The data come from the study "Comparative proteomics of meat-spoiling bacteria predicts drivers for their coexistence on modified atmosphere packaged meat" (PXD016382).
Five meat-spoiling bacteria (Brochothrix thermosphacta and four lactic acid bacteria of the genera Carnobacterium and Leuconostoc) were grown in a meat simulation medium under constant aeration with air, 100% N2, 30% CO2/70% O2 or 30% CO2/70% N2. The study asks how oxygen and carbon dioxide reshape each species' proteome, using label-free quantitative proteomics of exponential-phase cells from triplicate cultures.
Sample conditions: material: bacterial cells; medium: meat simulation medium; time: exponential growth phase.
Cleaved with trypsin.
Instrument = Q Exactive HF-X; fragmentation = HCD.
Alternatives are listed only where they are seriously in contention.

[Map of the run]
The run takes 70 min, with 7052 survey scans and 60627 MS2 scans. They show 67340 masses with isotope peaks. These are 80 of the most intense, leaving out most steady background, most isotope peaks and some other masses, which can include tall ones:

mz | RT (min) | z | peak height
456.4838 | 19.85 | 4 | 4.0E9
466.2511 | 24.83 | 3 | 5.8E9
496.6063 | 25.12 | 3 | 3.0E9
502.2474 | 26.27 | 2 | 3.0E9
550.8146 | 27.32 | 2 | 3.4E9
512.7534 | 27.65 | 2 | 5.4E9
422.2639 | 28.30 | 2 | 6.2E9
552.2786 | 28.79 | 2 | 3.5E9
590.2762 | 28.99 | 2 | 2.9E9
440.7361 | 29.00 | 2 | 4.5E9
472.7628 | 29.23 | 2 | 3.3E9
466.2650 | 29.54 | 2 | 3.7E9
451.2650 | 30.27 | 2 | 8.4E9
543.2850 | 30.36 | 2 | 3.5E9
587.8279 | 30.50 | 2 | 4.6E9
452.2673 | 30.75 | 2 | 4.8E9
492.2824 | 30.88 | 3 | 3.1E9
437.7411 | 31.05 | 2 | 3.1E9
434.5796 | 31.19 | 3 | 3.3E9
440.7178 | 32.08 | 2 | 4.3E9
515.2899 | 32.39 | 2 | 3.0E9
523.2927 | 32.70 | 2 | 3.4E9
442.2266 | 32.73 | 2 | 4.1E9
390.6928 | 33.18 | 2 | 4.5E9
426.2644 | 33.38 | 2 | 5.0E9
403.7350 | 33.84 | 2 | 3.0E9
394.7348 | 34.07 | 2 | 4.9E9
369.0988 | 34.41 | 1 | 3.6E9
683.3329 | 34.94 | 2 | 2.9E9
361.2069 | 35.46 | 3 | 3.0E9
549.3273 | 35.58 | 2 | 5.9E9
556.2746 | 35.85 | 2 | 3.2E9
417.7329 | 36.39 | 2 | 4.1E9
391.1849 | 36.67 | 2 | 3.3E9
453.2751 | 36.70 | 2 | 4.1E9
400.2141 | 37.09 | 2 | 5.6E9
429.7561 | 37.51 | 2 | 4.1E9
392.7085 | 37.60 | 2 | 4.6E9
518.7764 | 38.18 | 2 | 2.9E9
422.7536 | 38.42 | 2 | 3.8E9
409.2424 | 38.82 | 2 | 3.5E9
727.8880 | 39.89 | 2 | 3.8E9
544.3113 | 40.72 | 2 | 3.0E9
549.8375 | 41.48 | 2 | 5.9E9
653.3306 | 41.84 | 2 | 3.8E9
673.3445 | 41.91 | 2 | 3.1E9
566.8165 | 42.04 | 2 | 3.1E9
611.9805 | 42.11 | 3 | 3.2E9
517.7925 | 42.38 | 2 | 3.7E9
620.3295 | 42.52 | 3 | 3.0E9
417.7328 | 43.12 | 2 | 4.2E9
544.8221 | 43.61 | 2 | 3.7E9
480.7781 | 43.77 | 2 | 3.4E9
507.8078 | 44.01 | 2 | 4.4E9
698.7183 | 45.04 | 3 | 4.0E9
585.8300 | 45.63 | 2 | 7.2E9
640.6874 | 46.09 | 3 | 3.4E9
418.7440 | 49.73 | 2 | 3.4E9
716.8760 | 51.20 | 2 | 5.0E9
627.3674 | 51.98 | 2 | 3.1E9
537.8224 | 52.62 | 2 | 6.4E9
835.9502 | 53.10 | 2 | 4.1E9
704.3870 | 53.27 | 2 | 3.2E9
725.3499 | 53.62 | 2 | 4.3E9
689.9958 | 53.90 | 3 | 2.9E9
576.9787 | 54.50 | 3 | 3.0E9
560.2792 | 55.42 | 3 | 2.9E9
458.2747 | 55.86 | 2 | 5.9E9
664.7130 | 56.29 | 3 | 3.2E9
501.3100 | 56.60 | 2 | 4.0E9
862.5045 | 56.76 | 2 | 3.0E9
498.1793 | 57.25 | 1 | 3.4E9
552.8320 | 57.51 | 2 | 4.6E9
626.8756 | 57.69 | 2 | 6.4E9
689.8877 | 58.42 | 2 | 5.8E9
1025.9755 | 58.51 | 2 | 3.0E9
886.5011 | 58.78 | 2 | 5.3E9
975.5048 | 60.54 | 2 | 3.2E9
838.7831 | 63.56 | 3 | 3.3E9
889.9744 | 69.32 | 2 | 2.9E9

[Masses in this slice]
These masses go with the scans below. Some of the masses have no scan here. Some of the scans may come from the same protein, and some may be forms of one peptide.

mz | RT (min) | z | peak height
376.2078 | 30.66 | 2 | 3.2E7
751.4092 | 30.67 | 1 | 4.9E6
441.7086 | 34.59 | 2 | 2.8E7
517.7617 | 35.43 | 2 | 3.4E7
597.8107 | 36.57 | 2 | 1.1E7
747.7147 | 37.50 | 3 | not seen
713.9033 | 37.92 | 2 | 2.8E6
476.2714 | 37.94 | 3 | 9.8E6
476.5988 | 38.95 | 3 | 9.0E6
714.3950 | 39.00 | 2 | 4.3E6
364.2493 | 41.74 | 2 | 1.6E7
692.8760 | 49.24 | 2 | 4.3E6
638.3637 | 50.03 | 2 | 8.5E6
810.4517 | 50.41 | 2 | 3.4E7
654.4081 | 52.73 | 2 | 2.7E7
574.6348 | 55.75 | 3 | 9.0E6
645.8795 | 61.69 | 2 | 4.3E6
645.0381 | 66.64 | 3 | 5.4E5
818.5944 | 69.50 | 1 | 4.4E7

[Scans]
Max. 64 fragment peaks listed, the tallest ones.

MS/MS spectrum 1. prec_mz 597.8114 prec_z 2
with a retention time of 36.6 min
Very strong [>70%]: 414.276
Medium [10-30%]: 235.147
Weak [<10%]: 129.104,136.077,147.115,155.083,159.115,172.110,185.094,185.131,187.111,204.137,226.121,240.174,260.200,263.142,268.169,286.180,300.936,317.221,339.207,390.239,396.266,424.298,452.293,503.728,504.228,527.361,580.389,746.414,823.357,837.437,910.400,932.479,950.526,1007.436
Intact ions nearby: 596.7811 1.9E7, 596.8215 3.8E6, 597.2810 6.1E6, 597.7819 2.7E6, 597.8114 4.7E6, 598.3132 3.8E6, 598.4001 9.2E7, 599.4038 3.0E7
Peak identities: y1+ 147.115, y4+ 390.239, y7+ 746.414, y9+ 932.479, b2+ 263.142, y1-H2O+ 129.104, a2+ 235.147, imm Y 136.077
ID: YVGENELTAAK - good, 90%
From: Sugar phosphate isomerase/epimerase (KIJ12_03485, A0A9Q3SY82)

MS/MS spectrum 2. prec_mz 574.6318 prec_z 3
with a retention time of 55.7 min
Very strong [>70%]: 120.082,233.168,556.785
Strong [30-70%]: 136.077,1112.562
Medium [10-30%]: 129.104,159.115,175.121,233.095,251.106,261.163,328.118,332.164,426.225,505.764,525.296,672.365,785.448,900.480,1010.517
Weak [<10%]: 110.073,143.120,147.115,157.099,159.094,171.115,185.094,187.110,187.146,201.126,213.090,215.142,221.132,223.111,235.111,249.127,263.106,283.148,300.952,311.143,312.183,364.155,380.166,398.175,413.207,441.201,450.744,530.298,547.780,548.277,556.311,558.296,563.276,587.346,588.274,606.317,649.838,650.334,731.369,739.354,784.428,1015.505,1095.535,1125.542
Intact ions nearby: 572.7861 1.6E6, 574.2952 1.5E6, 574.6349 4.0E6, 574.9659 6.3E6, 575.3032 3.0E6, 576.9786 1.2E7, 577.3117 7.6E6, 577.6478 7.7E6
Peak identities: y1+ 175.121, y2+ 312.183, y3+ 426.225, y4+ 525.296, y5+ 672.365, y6+ 785.448, y7+ 900.480, y7++ 450.744, y8+ 1015.505, y9+ 1112.562, y9++ 556.785, y10++ 606.317, y11++ 649.838, y12++ 731.369, b2+ 261.163, y9-NH3+ 1095.535, y9-H2O++ 547.780, a2+ 233.168, int SV-CO 159.115, int PD-CO 185.094, int SV 187.110, int PD 213.090, int YS-CO 223.111, int YS-H2O 233.095, int YS 251.106, int FY-CO 283.148, int FY 311.143, int PDD 328.118, int FYS-H2O 380.166, int FYS 398.175, int PDDL 441.201, int PDDLF 588.274, imm H 110.073, imm F 120.082, imm Y 136.077, y11++ 13C 650.334
ID: LFYSVPDDLFVNHR - firm, 99%
From: Sugar phosphate isomerase/epimerase (KIJ12_03485, A0A9Q3SY82)

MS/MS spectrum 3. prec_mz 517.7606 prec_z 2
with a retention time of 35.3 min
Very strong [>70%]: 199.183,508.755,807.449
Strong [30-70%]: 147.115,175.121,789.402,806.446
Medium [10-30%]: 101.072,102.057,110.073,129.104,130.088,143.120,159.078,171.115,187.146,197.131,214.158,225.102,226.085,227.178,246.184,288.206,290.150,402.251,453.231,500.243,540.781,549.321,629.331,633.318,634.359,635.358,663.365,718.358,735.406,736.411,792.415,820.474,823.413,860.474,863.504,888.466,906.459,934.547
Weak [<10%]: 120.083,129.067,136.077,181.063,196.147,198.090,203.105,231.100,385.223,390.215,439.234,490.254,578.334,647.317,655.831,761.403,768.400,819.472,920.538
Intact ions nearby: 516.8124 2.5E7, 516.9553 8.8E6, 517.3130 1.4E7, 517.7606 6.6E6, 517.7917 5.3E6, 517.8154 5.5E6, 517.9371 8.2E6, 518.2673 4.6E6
Peak identities: y1+ 175.121, y2+ 288.206, y3+ 402.251, y4+ 549.321, y5+ 663.365, y6+ 792.415, y7+ 906.459, y3-NH3+ 385.223, b2-H2O+ 225.102, b2-NH3+ 226.085, a1+ 101.072, p-H2O++ 508.755, imm E 102.057, imm F 120.083
ID: QNENFNLR - firm, 99%
From: Diaminopimelate decarboxylase (lysA, A0ABS7V2J7)

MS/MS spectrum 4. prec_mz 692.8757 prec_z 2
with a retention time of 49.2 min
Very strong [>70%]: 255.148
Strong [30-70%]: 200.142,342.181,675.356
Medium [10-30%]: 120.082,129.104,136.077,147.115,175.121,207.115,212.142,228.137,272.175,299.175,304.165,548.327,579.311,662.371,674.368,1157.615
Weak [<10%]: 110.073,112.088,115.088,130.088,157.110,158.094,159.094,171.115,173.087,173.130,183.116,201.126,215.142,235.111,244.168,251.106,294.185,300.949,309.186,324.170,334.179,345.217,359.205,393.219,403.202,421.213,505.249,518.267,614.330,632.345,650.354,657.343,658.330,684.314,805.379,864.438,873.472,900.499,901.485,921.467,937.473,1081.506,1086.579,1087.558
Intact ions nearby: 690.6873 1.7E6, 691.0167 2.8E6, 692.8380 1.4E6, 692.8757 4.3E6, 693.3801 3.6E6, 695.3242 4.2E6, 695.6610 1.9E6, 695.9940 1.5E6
Peak identities: y1+ 147.115, y2+ 294.185, y7+ 900.499, y8+ 1086.579, y9+ 1157.615, y9++ 579.311, b2+ 228.137, b3+ 299.175, y1-H2O+ 129.104, y1-NH3+ 130.088, a2+ 200.142, imm F 120.082, imm Y 136.077, imm W 159.094
ID: NIAWSDKYIFK - firm, 99%
From: Sugar specific permease (KIJ07_01130, A0ABS7V0Z0)

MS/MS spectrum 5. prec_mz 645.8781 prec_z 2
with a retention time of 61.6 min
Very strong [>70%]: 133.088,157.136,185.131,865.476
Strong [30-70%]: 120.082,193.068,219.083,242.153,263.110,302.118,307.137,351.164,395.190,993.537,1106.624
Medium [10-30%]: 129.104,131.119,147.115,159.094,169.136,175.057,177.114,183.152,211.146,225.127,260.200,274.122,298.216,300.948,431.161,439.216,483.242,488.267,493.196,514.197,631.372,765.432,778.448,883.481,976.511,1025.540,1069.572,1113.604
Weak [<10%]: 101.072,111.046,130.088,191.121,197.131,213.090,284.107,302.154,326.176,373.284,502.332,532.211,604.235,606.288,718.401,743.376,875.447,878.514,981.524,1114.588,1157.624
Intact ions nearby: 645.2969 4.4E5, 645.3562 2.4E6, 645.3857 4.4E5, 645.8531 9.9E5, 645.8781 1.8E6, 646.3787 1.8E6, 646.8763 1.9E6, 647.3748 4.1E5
Peak identities: y1+ 147.115, y2+ 260.200, y3+ 373.284, y4+ 502.332, y5+ 631.372, y6+ 778.448, y7+ 865.476, y8+ 993.537, y9+ 1106.624, b2+ 185.131, b3+ 298.216, y1-H2O+ 129.104, y1-NH3+ 130.088, y8-NH3+ 976.511, y8-H2O++ 488.267, a2+ 157.136, int SFEE 493.196, imm Q 101.072, imm F 120.082
ID: AILQSFEEILK - firm, 99%
From: Zinc-binding alcohol dehydrogenase family protein (KIJ12_06080, A0A9Q3XT34)

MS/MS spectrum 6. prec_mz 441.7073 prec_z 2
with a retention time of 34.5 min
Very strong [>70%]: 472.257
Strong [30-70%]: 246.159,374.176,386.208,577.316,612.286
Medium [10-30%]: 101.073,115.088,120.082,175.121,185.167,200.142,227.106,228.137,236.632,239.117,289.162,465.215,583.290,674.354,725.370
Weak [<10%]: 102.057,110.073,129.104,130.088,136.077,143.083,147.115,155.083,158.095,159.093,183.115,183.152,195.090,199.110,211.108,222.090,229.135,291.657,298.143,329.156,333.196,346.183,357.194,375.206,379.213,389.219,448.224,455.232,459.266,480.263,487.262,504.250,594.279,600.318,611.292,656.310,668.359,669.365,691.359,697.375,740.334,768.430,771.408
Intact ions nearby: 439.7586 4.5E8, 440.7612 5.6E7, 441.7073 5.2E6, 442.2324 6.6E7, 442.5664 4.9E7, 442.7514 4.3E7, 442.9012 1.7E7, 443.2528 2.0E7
Peak identities: y1+ 147.115, y2+ 333.196, y3+ 448.224, y4+ 611.292, y5+ 740.334, b2+ 143.083, y1-H2O+ 129.104, y1-NH3+ 130.088, a2+ 115.088, imm E 102.057, imm Y 136.077, imm W 159.093
ID: AAEYDWK - good, 90%
From: Diaminopimelate decarboxylase (lysA, A0ABS7V2J7)

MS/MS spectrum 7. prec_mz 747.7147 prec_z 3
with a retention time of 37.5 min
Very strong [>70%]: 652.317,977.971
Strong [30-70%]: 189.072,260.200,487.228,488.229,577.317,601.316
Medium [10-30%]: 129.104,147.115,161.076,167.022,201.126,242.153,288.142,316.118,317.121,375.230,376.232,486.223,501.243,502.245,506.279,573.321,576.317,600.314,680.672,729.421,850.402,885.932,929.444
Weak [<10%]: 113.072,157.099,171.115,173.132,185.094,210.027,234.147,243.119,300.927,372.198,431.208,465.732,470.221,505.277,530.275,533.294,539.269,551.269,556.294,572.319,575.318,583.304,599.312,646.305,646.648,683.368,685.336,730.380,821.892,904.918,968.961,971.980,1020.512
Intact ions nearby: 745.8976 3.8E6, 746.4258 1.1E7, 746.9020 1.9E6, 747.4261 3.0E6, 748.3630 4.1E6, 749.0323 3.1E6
Peak identities: y1+ 147.115, y2+ 234.147, y8+ 850.402, y18++ 971.980, y19++ 1020.512, y19+++ 680.672, b2+ 201.126, y1-H2O+ 129.104, b14-H2O++ 730.380, a2+ 173.132
ID: ISPGISAHTHEFISTGQQDSK selected as M+1 - tentative, 55%
From: Diaminopimelate decarboxylase (lysA, A0ABS7V2J7), if the peptide is right

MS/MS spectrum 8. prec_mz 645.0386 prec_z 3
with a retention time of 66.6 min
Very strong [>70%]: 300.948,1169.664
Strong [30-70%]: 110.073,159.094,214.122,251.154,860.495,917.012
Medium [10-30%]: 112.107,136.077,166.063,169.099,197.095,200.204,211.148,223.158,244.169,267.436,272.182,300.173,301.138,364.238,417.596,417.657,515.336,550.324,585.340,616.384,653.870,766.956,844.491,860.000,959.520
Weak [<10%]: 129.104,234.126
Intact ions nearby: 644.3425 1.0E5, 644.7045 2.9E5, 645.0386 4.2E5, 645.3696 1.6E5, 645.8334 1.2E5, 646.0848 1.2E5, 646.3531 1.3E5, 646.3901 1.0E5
Peak identities: y4+ 515.336, y5+ 616.384, y7+ 844.491, y8+ 959.520, y10+ 1169.664, y10++ 585.340, y11++ 653.870, y13++ 766.956, y14++ 860.000, y15++ 917.012, b2+ 214.122, b7+ 860.495, b2-NH3+ 197.095, int PL 211.148, int LH-CO 223.158, int LH 251.154, int WI 300.173, int ILH 364.238, int WILH 550.324, imm H 110.073, imm W 159.094
ID: VNWILHPLDDLTNILR selected as M+1 - firm, 99%
From: Sugar specific permease (KIJ07_01130, A0ABS7V0Z0)

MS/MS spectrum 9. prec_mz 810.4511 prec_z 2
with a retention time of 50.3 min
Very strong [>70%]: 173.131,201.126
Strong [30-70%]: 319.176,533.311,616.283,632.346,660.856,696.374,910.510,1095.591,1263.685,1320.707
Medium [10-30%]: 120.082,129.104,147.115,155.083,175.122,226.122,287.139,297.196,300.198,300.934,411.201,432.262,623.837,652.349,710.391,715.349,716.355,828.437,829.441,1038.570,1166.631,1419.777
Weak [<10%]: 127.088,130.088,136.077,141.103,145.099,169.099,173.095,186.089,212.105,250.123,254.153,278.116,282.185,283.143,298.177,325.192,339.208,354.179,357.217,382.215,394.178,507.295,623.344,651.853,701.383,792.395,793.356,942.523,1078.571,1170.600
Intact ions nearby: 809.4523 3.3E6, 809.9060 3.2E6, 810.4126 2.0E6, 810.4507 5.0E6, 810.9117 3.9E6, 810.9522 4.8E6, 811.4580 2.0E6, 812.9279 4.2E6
Peak identities: y1+ 175.122, y3+ 319.176, y4+ 432.262, y5+ 533.311, y6+ 696.374, y8+ 910.510, y9+ 1038.570, y10+ 1095.591, y11+ 1166.631, y12+ 1263.685, y12++ 632.346, y13+ 1320.707, y13++ 660.856, y14+ 1419.777, b2+ 201.126, b3+ 300.198, b4+ 357.217, b8+ 710.391, y10-NH3+ 1078.571, y12-H2O++ 623.344, y12-NH3++ 623.837, y13-H2O++ 651.853, y13-NH3++ 652.349, y14-H2O++ 701.383, b3-H2O+ 282.185, b4-H2O+ 339.208, b6-H2O+ 507.295, a2+ 173.131, int GP-CO 127.088, int PA-CO 141.103, int GP 155.083, int PA 169.099, int GQ 186.089, int GPA 226.122, int VGP 254.153, int GPAG 283.143, int GQT 287.139, int VGPA 325.192, int PAGQ 354.179, imm Y 136.077
ID: SIVGPAGQTLYTIGSR - firm, 99%
From: Diaminopimelate decarboxylase (lysA, A0ABS7V2J7)

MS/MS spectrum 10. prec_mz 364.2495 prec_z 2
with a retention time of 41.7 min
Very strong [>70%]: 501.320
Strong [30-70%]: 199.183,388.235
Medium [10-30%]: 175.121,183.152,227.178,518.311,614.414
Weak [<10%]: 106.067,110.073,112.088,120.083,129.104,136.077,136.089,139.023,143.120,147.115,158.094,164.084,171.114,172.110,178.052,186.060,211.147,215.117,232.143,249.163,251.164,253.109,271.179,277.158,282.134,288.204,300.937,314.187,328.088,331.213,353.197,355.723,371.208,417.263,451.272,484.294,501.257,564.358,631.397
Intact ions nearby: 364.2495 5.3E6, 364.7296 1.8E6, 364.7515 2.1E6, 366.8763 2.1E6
Peak identities: y1+ 175.121, y2+ 232.143, y3+ 331.213, y4+ 388.235, y5+ 501.320, y5++ 251.164, b2+ 227.178, y1-NH3+ 158.094, y2-NH3+ 215.117, y3-NH3+ 314.187, y4-NH3+ 371.208, y5-NH3+ 484.294, a2+ 199.183, int IG-CO 143.120, int IG 171.114, imm R-NH3 112.088
ID: ILIGVGR - firm, 99%
From: SsrA-binding protein (smpB, A0AB35FXT5)

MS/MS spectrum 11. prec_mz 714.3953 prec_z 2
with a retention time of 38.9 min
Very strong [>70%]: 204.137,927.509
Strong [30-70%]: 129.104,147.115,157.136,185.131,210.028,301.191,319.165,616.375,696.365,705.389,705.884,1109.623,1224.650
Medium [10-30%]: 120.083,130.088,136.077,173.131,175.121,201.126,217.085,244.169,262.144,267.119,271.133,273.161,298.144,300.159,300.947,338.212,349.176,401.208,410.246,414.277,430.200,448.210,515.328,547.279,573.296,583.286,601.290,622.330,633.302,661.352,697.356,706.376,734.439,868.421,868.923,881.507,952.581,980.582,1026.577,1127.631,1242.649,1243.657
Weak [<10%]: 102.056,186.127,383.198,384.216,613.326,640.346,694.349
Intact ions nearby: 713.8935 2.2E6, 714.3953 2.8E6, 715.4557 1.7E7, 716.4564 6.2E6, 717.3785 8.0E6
Peak identities: y1+ 147.115, y2+ 204.137, y3+ 319.165, y4+ 448.210, y5+ 547.279, y6+ 694.349, b7+ 734.439, b8+ 881.507, b9+ 980.582, b10+ 1109.623, b11+ 1224.650, y1-H2O+ 129.104, y1-NH3+ 130.088, y2-H2O+ 186.127, y4-H2O+ 430.200, a9+ 952.581, p-H2O++ 705.389, p-NH3++ 705.884, imm E 102.056, imm F 120.083
ID: NPRPAVVFVEN[Deamidated]GK - firm, 99%
From: Diaminopimelate decarboxylase (lysA, A0ABS7V2J7)

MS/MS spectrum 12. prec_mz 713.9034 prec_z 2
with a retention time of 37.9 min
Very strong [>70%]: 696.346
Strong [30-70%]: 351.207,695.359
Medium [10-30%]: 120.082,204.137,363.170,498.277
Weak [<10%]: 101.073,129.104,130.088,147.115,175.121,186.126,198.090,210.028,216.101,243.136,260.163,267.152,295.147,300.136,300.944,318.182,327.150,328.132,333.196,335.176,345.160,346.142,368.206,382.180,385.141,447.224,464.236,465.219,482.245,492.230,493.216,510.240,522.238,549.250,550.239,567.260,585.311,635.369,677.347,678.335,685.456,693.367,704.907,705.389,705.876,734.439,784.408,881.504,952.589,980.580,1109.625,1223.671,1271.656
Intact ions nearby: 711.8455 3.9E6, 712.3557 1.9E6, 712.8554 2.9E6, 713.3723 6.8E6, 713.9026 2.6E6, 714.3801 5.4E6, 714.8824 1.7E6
Against scan 11, this peptide measures about 0.98 Da lighter. Shared peaks include scan 11's b7+, b8+, b9+, b10+, y1+ and y2+. Moved by the same mass: scan 11's b11+ to 1223.671, y3+ to 318.182, y4+ to 447.224, y6+ to 693.367.
Peak identities: y1+ 147.115, y2+ 204.137, y3+ 318.182, y4+ 447.224, y6+ 693.367, b3+ 368.206, b6+ 635.369, b7+ 734.439, b8+ 881.504, b9+ 980.580, b10+ 1109.625, b11+ 1223.671, y1-H2O+ 129.104, y1-NH3+ 130.088, y2-H2O+ 186.126, a9+ 952.589, p-NH3++ 705.389, imm F 120.082
ID: NPRPAVVFVENGK - firm, 99%
From: Diaminopimelate decarboxylase (lysA, A0ABS7V2J7)

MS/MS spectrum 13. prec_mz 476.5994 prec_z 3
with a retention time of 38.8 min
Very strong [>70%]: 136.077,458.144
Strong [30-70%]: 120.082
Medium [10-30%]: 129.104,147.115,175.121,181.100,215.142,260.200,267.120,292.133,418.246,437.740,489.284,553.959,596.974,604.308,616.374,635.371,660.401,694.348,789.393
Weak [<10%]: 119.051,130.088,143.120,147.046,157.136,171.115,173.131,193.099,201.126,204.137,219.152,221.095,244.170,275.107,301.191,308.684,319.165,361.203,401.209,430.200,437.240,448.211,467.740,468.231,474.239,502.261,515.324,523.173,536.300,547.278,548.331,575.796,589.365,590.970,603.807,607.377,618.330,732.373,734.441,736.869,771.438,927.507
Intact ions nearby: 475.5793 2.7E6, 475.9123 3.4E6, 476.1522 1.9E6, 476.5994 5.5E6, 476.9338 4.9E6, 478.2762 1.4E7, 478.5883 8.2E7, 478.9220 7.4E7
Same neutral mass as scan 11, in a different charge state and at about the same time. Recurring here: scan 11's b7+, y1+, y2+, y3+, y4+, y5+ and y6+.
Peak identities: y1+ 147.115, y2+ 204.137, y3+ 319.165, y4+ 448.211, y5+ 547.278, y6+ 694.348, b5+ 536.300, b6+ 635.371, b7+ 734.441, y1-H2O+ 129.104, y1-NH3+ 130.088, y4-H2O+ 430.200, y8-H2O++ 437.740, a6+ 607.377, imm F 120.082
ID: NPRPAVVFVEN[Deamidated]GK - firm, 99%
From: Diaminopimelate decarboxylase (lysA, A0ABS7V2J7)

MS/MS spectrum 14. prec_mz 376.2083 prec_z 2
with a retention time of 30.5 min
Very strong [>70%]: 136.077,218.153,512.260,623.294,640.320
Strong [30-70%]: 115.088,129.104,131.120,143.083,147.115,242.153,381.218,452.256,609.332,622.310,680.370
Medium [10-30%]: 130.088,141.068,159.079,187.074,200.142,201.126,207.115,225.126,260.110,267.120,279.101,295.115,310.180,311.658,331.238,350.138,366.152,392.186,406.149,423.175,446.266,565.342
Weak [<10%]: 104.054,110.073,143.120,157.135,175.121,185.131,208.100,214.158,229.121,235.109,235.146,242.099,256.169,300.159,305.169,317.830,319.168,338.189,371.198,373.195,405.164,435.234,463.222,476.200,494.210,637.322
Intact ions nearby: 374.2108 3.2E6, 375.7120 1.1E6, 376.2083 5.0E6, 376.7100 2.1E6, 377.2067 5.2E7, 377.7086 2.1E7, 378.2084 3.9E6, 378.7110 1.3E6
Peak identities: y1+ 147.115, y2+ 218.153, y3+ 331.238, y4+ 446.266, y5+ 609.332, y5++ 305.169, y6+ 680.370, b2+ 143.083, y1-H2O+ 129.104, y1-NH3+ 130.088, y2-H2O+ 200.142, y2-NH3+ 201.126, a2+ 115.088, int AYD 350.138, int YDI 392.186, int AYDI 463.222, imm Y 136.077
ID: AAYDIAK - firm, 99%
From: Diaminopimelate decarboxylase (lysA, A0ABS7V2J7)
Apparently also in the isolation window: ADIAAYK (2+), giving b2+ 187.074, b3+ 300.159, y2+ 310.180, b4+ 371.198, y3+ 381.218, y4+ 452.256, y5+ 565.342

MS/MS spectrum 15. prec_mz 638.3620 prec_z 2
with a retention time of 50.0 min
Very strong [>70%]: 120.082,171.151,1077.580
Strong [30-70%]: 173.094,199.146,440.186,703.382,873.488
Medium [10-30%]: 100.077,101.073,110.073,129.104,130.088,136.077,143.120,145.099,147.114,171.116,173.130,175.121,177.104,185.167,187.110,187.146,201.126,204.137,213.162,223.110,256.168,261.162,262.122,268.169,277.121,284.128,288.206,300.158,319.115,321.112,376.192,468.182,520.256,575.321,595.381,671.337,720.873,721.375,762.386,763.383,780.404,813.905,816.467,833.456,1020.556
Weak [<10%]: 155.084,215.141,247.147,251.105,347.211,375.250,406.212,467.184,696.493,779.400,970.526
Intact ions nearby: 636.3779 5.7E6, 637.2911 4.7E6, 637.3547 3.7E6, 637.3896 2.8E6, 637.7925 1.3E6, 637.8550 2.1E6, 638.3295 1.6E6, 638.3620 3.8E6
Peak identities: y1+ 175.121, y2+ 288.206, y5+ 575.321, y6+ 703.382, y7+ 816.467, y8+ 873.488, y9+ 1020.556, y10+ 1077.580, b2+ 199.146, b3+ 256.168, a2+ 171.151, int GI-CO 143.120, int GI 171.116, int GFG 262.122, imm Q 101.073, imm F 120.082
ID: VVGFGIQSAELR - firm, 99%
From: Sugar phosphate isomerase/epimerase (KIJ12_03485, A0A9Q3SY82)

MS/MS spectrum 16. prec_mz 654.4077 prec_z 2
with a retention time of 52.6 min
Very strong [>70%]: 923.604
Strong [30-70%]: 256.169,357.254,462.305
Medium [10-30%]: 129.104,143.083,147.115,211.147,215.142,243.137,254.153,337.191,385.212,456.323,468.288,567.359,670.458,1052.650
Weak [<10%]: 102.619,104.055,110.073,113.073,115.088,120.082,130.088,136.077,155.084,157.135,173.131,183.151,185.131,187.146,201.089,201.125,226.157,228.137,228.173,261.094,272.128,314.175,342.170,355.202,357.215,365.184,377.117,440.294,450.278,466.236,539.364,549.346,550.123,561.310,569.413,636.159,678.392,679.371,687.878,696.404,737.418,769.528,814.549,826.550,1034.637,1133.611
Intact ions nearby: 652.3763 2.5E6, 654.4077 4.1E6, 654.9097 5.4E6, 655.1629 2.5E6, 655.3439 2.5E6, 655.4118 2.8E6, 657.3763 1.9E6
Peak identities: y1+ 147.115, y3+ 357.254, y4+ 456.323, y5+ 569.413, y6+ 670.458, y7+ 769.528, y8+ 826.550, y9+ 923.604, y9++ 462.305, y10+ 1052.650, b2+ 143.083, b3+ 256.169, b4+ 385.212, y1-H2O+ 129.104, y1-NH3+ 130.088, y10-H2O+ 1034.637, a2+ 115.088, a3+ 228.173, a4+ 357.215, int PG 155.084, int AI-CO 157.135, int VT-CO 173.131, int PL-CO 183.151, int AI 185.131, int TI-CO 187.146, int VT 201.125, int PL 211.147, int TI 215.142, int IE 243.137, int PGV 254.153, int AIE 314.175, int PGVT 355.202, int PGVTI 468.288, int PGVTIV 567.359
ID: AAIEPGVTIVPLK - firm, 99%
From: SsrA-binding protein (smpB, A0AB35FXT5)

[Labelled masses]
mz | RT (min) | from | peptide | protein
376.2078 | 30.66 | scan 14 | AAYDIAK | lysA
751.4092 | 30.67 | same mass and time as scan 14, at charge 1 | AAYDIAK | lysA
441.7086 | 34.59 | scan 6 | AAEYDWK | lysA
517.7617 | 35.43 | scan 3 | QNENFNLR | lysA
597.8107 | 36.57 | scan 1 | YVGENELTAAK | Sugar phosphate isomerase/epimerase (A0A9Q3SY82)
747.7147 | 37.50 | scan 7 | ISPGISAHTHEFISTGQQDSK selected as M+1 (uncertain) | lysA, if the peptide is right
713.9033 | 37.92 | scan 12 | NPRPAVVFVENGK | lysA
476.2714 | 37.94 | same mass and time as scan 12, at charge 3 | NPRPAVVFVENGK | lysA
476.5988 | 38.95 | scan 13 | NPRPAVVFVEN[Deamidated]GK | lysA
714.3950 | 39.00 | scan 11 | NPRPAVVFVEN[Deamidated]GK | lysA
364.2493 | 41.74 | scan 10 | ILIGVGR | smpB
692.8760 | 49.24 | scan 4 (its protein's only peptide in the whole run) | NIAWSDKYIFK | Sugar specific permease (A0ABS7V0Z0) (rests on one peptide)
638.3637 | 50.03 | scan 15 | VVGFGIQSAELR | Sugar phosphate isomerase/epimerase (A0A9Q3SY82)
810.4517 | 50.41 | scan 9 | SIVGPAGQTLYTIGSR | lysA
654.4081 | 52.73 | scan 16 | AAIEPGVTIVPLK | smpB
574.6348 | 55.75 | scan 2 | LFYSVPDDLFVNHR | Sugar phosphate isomerase/epimerase (A0A9Q3SY82)
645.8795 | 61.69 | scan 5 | AILQSFEEILK | Zinc-binding alcohol dehydrogenase family protein (A0A9Q3XT34)
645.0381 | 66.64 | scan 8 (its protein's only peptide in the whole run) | VNWILHPLDDLTNILR selected as M+1 | Sugar specific permease (A0ABS7V0Z0) (rests on one peptide)
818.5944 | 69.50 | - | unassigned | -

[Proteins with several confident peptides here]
- Scans 1, 2 and 15: 3 peptides of Sugar phosphate isomerase/epimerase (KIJ12_03485, A0A9Q3SY82). These scans cover residues 30-41, 66-79 and 168-178 of its 247 residues.
- Scans 3, 6, 9, 11, 12, 13 and 14: 5 peptides of Diaminopimelate decarboxylase (lysA, A0ABS7V2J7). These scans cover residues 184-198, 269-275, 286-301 and 393-405 of its 432 residues. Scan 7 may belong here too.
- Scans 4 and 8: 2 peptides of Sugar specific permease (KIJ07_01130, A0ABS7V0Z0). These scans cover residues 141-156 and 206-216 of its 226 residues.
- Scans 10 and 16: 2 peptides of SsrA-binding protein (smpB, A0AB35FXT5). These scans cover residues 100-112 and 122-128 of its 154 residues.